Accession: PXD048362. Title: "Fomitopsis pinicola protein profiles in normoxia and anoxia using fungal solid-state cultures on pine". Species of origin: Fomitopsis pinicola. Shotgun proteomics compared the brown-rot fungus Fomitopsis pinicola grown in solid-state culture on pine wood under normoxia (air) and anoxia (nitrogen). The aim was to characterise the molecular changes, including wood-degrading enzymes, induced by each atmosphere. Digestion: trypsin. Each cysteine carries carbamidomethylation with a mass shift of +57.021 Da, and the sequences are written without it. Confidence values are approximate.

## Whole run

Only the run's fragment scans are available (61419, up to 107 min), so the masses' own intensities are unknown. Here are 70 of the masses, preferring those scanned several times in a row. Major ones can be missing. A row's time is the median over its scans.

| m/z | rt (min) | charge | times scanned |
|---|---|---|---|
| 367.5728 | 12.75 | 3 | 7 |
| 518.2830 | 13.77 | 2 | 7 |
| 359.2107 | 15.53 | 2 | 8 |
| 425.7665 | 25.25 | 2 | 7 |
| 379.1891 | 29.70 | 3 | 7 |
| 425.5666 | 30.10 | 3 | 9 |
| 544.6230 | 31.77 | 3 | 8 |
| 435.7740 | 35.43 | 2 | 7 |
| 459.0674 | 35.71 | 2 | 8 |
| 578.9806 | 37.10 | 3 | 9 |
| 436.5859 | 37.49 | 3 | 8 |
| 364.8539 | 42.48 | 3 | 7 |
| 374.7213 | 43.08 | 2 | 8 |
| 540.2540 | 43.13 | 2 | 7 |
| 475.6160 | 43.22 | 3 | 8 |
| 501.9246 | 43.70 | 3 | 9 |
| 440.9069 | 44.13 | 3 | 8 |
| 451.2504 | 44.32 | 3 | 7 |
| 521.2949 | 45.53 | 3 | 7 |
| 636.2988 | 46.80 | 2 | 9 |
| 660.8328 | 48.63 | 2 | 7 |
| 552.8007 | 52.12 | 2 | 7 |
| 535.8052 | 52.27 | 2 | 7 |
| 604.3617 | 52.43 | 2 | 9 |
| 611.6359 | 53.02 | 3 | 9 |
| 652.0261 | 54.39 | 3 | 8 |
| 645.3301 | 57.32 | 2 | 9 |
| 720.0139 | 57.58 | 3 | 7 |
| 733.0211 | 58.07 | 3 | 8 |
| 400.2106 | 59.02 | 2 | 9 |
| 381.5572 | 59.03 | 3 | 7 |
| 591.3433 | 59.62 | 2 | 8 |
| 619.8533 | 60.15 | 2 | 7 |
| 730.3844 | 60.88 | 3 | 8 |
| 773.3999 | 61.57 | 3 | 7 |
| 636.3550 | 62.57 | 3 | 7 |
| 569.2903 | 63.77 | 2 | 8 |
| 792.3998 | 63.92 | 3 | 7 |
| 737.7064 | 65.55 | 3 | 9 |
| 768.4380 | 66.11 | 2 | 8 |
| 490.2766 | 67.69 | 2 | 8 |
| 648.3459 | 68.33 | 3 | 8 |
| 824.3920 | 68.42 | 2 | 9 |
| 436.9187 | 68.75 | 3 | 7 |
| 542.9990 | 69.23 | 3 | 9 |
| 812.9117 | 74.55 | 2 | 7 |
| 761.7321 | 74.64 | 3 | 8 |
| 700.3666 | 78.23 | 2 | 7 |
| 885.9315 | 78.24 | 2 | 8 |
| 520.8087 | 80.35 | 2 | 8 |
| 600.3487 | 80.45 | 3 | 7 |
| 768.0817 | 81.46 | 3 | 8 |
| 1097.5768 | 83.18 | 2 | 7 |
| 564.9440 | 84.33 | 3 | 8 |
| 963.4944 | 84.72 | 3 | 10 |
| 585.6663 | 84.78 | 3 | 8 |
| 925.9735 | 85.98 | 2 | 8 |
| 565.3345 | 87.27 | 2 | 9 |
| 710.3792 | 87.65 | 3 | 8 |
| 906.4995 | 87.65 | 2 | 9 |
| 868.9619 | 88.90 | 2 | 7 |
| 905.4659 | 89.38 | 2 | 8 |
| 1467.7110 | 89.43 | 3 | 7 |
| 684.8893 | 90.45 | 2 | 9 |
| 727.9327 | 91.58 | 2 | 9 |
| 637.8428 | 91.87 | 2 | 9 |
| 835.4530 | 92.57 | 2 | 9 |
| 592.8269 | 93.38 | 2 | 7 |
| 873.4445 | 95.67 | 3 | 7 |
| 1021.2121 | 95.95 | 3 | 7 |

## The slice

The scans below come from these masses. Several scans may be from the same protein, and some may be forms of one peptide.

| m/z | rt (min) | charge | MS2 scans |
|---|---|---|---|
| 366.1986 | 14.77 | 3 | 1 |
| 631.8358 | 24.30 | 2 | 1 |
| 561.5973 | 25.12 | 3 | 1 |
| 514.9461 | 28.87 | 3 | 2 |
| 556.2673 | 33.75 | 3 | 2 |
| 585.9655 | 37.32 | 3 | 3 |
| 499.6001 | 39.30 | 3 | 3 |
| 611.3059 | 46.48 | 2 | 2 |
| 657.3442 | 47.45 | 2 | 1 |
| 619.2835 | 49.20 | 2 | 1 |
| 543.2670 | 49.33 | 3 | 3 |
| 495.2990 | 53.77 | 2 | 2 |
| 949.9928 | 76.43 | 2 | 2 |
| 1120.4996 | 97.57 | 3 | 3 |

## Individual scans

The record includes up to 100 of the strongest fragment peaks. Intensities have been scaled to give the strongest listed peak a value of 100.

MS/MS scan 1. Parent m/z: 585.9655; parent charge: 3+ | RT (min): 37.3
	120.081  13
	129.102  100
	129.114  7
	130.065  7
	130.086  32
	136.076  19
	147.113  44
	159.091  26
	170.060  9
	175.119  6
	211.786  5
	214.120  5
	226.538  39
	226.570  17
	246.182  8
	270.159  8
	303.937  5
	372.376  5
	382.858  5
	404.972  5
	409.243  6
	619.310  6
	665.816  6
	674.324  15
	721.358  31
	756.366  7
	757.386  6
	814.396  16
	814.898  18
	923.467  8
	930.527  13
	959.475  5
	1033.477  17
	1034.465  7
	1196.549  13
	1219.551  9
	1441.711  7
Proposed peptide: KWGFTNVNREDYVK
Assignment confidence: high, 99%
Lower-ranked matches: none
What each peak is:
* 129.102 = y1-H2O
* 147.113 = y1
* 130.086 = y1-NH3
* 721.358 = y12^2+
* 159.091 = imm. W
* 136.076 = imm. Y
* 814.898 = y13^2+ isotope
* 814.396 = y13^2+
* 674.324 = b11^2+
* 120.081 = imm. F
* 923.467 = y7
* 246.182 = y2
* 129.114 = imm. R
* 1441.711 = y12
* 619.310 = y10^2+
* 665.816 = b11-NH3^2+
* 409.243 = y3
* 214.120 = internal NV

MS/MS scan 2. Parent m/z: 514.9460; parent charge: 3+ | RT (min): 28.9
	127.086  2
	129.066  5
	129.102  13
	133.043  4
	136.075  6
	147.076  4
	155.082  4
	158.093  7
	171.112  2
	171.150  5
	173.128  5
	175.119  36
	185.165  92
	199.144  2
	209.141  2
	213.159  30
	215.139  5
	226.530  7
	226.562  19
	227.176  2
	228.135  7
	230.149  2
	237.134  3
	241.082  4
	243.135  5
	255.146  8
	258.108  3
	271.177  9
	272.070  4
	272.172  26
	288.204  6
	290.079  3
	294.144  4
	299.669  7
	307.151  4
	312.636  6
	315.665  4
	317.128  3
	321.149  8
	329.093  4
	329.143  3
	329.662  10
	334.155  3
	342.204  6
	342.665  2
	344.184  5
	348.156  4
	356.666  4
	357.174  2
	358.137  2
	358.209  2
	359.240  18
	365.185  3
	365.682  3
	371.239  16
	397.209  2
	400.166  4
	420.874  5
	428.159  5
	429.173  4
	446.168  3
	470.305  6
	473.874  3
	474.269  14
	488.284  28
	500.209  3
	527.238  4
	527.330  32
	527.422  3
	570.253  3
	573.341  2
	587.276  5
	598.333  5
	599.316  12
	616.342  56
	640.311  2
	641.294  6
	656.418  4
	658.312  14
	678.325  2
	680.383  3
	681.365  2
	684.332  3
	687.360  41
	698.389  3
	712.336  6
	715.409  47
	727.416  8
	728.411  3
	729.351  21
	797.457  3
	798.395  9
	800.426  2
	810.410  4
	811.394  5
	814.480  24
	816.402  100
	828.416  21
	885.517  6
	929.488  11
Proposed peptide: TKDQNAAVVQEALR
Assignment confidence: fairly high, 95%
Lower-ranked matches: none
What each peak is:
* 616.342 = y5
* 715.409 = y6
* 175.119 = y1
* 488.284 = y4
* 814.480 = y7
* 729.351 = b7
* 828.416 = b8
* 359.240 = y3
* 658.312 = b6
* 599.316 = y5-NH3
* 329.662 = b6^2+
* 271.177 = y2-NH3
* 321.149 = b6-NH3^2+
* 299.669 = y5-H2O^2+
* 158.093 = y1-NH3
* 288.204 = y2
* 712.336 = b7-NH3
* 885.517 = y8
* 641.294 = b6-NH3
* 598.333 = y5-H2O
* 811.394 = b8-NH3
* 587.276 = b5
* 810.410 = b8-H2O
* 294.144 = b5^2+
* 356.666 = b7-NH3^2+
* 429.173 = internal DQNA
* 365.185 = b7^2+
* 797.457 = y7-NH3
* 698.389 = y6-NH3
* 570.253 = b5-NH3
* 358.137 = internal DQN
* 358.209 = y6^2+
* 800.426 = a8
* 230.149 = b2
* 640.311 = b6-H2O
Likely co-fragmented peptide: VIECGVVPR, 2+, precursor 514.78. Ions: b2 213.159, y2 272.172, b3 342.204, y3 371.239, y5 527.330, y6 687.360, y7 816.402, y8 929.488

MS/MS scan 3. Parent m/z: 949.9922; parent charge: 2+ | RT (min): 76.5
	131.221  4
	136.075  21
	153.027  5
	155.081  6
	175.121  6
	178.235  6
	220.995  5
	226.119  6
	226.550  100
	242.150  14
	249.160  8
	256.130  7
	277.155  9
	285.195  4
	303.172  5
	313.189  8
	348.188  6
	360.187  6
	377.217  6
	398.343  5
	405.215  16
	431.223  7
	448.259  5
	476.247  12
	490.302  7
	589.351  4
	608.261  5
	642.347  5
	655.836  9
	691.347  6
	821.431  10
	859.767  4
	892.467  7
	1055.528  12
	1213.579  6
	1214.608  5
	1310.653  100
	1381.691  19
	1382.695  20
Proposed peptide: YLAGLAPGTYAGLYNAAGR
Assignment confidence: high, 99%
Lower-ranked matches: none
What each peak is:
* 1310.653 = y13
* 136.075 = imm. Y
* 1382.695 = y14 isotope
* 1381.691 = y14
* 405.215 = b4
* 242.150 = internal LAG
* 1055.528 = y10
* 821.431 = y8
* 277.155 = b2
* 655.836 = y13^2+
* 249.160 = a2
* 313.189 = internal AGLA
* 892.467 = y9
* 256.130 = internal PGT
* 175.121 = y1
* 155.081 = internal PG
* 348.188 = b3
* 691.347 = y14^2+
* 377.217 = a4
* 226.119 = internal APG

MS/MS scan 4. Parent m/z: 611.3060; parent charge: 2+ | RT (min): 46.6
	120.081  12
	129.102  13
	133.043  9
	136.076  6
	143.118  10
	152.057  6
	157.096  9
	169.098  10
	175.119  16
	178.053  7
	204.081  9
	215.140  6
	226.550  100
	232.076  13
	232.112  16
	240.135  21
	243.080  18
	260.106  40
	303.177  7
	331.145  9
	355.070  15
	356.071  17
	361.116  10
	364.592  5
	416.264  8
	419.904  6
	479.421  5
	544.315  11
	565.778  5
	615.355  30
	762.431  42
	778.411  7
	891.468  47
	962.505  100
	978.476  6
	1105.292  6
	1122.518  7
Proposed peptide: VCAEFAQLGAR
Assignment confidence: high, 99%
Lower-ranked matches: none
What each peak is:
* 962.505 = y9
* 891.468 = y8
* 762.431 = y7
* 260.106 = b2
* 615.355 = y6
* 232.112 = a2
* 175.119 = y1
* 232.076 = internal CA
* 120.081 = imm. F
* 544.315 = y5
* 361.116 = internal CAE
* 331.145 = b3
* 204.081 = internal CA-CO
* 133.043 = imm. C(cam)
* 416.264 = y4
* 1122.518 = y10
* 303.177 = y3

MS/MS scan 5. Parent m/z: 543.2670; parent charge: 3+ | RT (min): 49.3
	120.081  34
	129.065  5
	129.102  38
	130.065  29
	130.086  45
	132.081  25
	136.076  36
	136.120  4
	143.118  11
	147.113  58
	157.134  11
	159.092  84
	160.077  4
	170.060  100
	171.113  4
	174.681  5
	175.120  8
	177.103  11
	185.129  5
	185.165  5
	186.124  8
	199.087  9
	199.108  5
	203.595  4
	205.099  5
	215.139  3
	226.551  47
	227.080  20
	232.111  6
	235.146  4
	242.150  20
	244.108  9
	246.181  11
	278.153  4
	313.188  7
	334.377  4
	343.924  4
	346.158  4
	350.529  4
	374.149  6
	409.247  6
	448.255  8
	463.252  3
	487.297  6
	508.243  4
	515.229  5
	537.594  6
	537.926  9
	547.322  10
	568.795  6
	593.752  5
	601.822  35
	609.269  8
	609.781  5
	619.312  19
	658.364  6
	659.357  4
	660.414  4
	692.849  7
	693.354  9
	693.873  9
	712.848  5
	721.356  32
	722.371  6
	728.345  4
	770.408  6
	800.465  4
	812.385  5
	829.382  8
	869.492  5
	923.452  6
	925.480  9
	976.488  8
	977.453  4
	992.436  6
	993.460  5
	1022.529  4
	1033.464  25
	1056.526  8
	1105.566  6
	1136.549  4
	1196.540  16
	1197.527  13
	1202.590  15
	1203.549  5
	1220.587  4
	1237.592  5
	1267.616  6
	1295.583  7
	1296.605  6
Relative to scan 1, the neutral mass is about 128.10 Da lighter. Recurring here: that scan's y1, y2, y3, y7, y10^2+ and y12^2+.
Proposed peptide: WGFTNVNREDYVK
Assignment confidence: high, 99%
Lower-ranked matches: none
What each peak is:
* 159.092 = imm. W
* 147.113 = y1
* 130.086 = y1-NH3
* 129.102 = y1-H2O
* 136.076 = imm. Y
* 120.081 = imm. F
* 721.356 = y12^2+
* 619.312 = y10^2+
* 246.181 = y2
* 693.354 = y11^2+ isotope
* 244.108 = b2
* 537.926 = p-NH3^3+ isotope
* 692.849 = y11^2+
* 537.594 = p-NH3^3+
* 409.247 = y3
* 568.795 = y9^2+
* 923.452 = y7
* 712.848 = y12-NH3^2+
* 1220.587 = y10-NH3
* 1022.529 = y8

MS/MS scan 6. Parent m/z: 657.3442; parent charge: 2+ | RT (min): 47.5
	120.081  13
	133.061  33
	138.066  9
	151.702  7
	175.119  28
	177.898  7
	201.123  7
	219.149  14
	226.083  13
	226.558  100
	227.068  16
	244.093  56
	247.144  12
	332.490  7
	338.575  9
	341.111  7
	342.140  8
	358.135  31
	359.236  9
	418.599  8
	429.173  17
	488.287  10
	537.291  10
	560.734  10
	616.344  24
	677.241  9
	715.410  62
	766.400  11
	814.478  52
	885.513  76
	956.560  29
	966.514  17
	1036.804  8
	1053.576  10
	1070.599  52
Compared with scan 2, this peptide measures about 229.14 Da lighter. Recurring here: scan 2's y1, y3, y4, y5, y6, y7 and y8. Shifted by that mass: scan 2's b5 to 358.135 (b3 here), b6 to 429.173 (b4 here).
Proposed peptide: DQNAAVVQEALR
Assignment confidence: high, 99%
Lower-ranked matches: none
What each peak is:
* 885.513 = y8
* 715.410 = y6
* 244.093 = b2
* 1070.599 = y10
* 814.478 = y7
* 358.135 = b3
* 956.560 = y9
* 175.119 = y1
* 616.344 = y5
* 429.173 = b4
* 227.068 = b2-NH3
* 226.083 = b2-H2O
* 1053.576 = y10-NH3
* 488.287 = y4
* 359.236 = y3
* 341.111 = b3-NH3

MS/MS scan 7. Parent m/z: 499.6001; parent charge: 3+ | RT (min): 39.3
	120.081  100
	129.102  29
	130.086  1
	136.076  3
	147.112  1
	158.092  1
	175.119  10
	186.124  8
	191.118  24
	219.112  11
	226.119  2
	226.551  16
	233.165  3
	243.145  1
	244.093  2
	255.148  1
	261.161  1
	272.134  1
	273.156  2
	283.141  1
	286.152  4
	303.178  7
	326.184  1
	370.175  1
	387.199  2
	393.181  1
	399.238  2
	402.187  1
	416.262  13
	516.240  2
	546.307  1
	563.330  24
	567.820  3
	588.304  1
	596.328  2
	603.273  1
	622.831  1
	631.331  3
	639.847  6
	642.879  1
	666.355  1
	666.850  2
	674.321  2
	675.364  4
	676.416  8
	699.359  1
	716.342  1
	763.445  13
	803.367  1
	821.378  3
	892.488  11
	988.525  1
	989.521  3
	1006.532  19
Proposed peptide: not identified

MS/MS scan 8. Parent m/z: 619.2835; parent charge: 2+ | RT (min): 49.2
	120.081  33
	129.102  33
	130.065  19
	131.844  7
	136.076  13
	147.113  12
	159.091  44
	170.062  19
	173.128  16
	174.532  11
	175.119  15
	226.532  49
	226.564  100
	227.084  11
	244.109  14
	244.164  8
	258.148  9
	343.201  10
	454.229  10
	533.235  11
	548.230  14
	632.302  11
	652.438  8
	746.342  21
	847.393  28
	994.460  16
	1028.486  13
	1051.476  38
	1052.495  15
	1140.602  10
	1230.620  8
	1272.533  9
Relative to scan 5, the neutral mass is about 390.23 Da lighter. Shared peaks include that scan's b2. Moved by the same mass: scan 5's y7 to 533.235 (y4 here), y8 to 632.302 (y5 here).
Proposed peptide: WGFTNVNRED
Assignment confidence: high, 99%
Lower-ranked matches: none
What each peak is:
* 159.091 = imm. W
* 1051.476 = y9
* 120.081 = imm. F
* 847.393 = y7
* 746.342 = y6
* 994.460 = y8
* 244.109 = b2
* 632.302 = y5
* 533.235 = y4

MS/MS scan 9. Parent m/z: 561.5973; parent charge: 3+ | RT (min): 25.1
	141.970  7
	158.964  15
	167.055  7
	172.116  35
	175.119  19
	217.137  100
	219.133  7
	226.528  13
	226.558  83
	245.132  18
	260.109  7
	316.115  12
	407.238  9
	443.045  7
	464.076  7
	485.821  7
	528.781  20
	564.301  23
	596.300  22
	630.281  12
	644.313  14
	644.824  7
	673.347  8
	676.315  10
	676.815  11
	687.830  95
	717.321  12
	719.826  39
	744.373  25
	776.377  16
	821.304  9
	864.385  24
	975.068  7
Proposed peptide: MLSCAGADRLQTGM[Oxidation]R
Assignment confidence: fairly high, 90%
Lower-ranked matches: none
What each peak is:
* 217.137 = a2
* 687.830 = y13-CH4SO^2+
* 719.826 = y13^2+
* 744.373 = y14-CH4SO^2+
* 564.301 = y11-CH4SO^2+
* 596.300 = y11^2+
* 175.119 = y1
* 245.132 = b2
* 776.377 = y14^2+
* 644.313 = y12-CH4SO^2+
* 676.815 = y12^2+ isotope
* 676.315 = y12^2+

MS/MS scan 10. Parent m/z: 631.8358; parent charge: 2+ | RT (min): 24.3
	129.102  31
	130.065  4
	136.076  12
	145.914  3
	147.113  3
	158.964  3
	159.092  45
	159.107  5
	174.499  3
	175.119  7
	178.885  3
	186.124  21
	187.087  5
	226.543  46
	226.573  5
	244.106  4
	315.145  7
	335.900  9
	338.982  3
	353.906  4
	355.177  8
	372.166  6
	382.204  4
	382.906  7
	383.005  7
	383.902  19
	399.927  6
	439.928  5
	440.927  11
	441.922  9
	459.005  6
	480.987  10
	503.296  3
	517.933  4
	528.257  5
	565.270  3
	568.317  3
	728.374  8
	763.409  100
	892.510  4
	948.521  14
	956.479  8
Proposed peptide: GAWGKPYGTVAR
Assignment confidence: fairly high, 90%
Lower-ranked matches: none
What each peak is:
* 763.409 = y7
* 159.092 = imm. W
* 186.124 = internal GK
* 948.521 = y9
* 136.076 = imm. Y
* 175.119 = y1
* 315.145 = b3
* 372.166 = b4
* 382.204 = y7^2+
* 244.106 = internal WG
* 503.296 = y5

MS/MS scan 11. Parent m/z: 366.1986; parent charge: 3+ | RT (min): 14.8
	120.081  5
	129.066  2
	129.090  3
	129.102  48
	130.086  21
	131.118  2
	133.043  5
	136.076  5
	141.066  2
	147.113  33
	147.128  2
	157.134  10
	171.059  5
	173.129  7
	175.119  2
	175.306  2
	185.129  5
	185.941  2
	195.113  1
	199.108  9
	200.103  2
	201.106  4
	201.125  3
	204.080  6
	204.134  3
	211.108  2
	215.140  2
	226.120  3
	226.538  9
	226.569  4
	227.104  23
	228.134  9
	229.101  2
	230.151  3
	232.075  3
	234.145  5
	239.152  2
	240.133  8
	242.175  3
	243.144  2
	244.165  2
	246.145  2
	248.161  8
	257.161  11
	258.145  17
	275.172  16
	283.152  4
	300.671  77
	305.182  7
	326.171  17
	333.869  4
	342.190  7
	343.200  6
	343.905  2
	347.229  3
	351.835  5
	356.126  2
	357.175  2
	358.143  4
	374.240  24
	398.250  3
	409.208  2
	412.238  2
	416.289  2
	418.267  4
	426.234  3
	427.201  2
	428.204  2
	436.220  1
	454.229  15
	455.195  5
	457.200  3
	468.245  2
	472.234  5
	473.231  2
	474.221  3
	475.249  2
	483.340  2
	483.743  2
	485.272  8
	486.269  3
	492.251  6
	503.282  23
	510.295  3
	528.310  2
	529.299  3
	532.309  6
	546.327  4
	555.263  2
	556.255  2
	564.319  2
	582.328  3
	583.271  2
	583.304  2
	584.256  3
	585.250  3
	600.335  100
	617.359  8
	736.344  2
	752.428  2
Proposed peptide: ICANKYVTK
Assignment confidence: fairly high, 90%
Lower-ranked matches: none
What each peak is:
* 129.102 = y1-H2O
* 147.113 = y1
* 130.086 = y1-NH3
* 248.161 = y2
* 492.251 = y8^2+
* 136.076 = imm. Y
* 133.043 = imm. C(cam)
* 230.151 = y2-H2O
* 347.229 = y3
* 510.295 = y4
* 752.428 = y6
* 412.238 = y7^2+
* 483.743 = y8-NH3^2+

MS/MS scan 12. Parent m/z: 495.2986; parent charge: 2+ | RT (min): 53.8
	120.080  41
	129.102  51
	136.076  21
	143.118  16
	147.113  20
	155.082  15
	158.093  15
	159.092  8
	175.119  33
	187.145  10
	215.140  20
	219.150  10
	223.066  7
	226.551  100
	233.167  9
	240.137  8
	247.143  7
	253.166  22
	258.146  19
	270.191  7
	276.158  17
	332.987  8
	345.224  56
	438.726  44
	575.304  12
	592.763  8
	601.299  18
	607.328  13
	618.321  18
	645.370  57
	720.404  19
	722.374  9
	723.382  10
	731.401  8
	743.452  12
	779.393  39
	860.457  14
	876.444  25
Proposed peptide: IRIFDLGR
Assignment confidence: medium, 70%
Lower-ranked matches: something else, very low, 30%
What each peak is:
* 645.370 = b5
* 345.224 = y3
* 120.080 = imm. F
* 175.119 = y1
* 253.166 = b2-NH3
* 720.404 = y6
* 158.093 = y1-NH3
* 607.328 = y5
* 270.191 = b2

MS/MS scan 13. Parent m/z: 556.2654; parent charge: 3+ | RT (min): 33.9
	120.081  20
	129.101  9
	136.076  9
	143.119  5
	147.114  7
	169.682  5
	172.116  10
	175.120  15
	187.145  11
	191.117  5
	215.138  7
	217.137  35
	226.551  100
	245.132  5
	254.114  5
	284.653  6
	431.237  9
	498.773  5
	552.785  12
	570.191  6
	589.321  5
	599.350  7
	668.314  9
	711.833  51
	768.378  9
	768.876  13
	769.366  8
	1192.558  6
Against scan 9, this peptide measures about 16.00 Da lighter. The peaks in common include scan 9's b2 and y1. Shifted by that mass, divided by the ion's charge: that scan's y12^2+ to 668.314, y13^2+ to 711.833, y14^2+ to 768.378.
Proposed peptide: MLSCAGADRLQTGMR
Assignment confidence: fairly high, 90%
Lower-ranked matches: none
What each peak is:
* 711.833 = y13^2+
* 217.137 = a2
* 175.120 = y1
* 768.876 = y14^2+ isotope
* 552.785 = y10^2+
* 431.237 = y7^2+
* 768.378 = y14^2+
* 668.314 = y12^2+
* 245.132 = b2

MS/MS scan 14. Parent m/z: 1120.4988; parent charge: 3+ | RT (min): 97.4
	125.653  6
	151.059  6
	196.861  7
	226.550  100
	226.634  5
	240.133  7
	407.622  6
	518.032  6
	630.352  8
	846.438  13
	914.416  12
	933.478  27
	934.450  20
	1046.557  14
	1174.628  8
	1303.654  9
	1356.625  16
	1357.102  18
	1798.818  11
Proposed peptide: ASVDEFPFCCHLVSDEYEQLSSEALEAAR
Assignment confidence: low, 60%
Lower-ranked matches: something else, low, 40%
What each peak is:
* 933.478 = y9
* 1046.557 = y10
* 846.438 = y8
* 1303.654 = y12
* 630.352 = y6
* 1174.628 = y11
* 240.133 = b3-H2O

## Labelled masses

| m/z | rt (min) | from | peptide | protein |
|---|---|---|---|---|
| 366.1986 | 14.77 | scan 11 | ICANKYVTK | 60S ribosomal protein L10 (A0A165LNC9) |
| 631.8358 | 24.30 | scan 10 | GAWGKPYGTVAR | 60S ribosomal protein L10 (A0A165LNC9) |
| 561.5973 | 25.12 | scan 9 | MLSCAGADRLQTGM[Oxidation]R | 60S ribosomal protein L10 (A0A165LNC9) |
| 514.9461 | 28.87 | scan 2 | TKDQNAAVVQEALR | 60S ribosomal protein L10 (A0A165LNC9) |
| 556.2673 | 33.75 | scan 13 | MLSCAGADRLQTGMR | 60S ribosomal protein L10 (A0A165LNC9) |
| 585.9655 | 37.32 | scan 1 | KWGFTNVNREDYVK | 60S ribosomal protein L10 (A0A165LNC9) |
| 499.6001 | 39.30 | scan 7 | unlabelled | - |
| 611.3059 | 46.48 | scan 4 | VCAEFAQLGAR | tripeptidyl-peptidase II (S8E669) |
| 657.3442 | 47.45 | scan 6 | DQNAAVVQEALR | 60S ribosomal protein L10 (A0A165LNC9) |
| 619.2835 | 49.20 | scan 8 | WGFTNVNRED | 60S ribosomal protein L10 (A0A165LNC9) |
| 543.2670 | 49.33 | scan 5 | WGFTNVNREDYVK | 60S ribosomal protein L10 (A0A165LNC9) |
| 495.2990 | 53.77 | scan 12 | IRIFDLGR (uncertain) | 60S ribosomal protein L10 (A0A165LNC9), if the peptide is right |
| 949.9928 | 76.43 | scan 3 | YLAGLAPGTYAGLYNAAGR | tripeptidyl-peptidase II (S8E669) |
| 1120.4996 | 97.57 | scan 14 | ASVDEFPFCCHLVSDEYEQLSSEALEAAR (uncertain) | 60S ribosomal protein L10 (A0A165LNC9), if the peptide is right |

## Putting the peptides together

- Scans 1, 2, 5, 6, 8, 9, 10, 11 and 13: 8 peptides of 60S ribosomal protein L10 (DAEQUDRAFT_732356, A0A165LNC9, Daedalea quercina). These scans cover residues 70-78, 102-128, 140-153 and 170-183 of its 216 residues. Scans 12 and 14 may belong here too.
- Scans 3 and 4: 2 peptides of tripeptidyl-peptidase II (FOMPIDRAFT_1125451, S8E669, Fomitopsis schrenkii). These scans cover residues 383-393 and 478-496 of its 609 residues.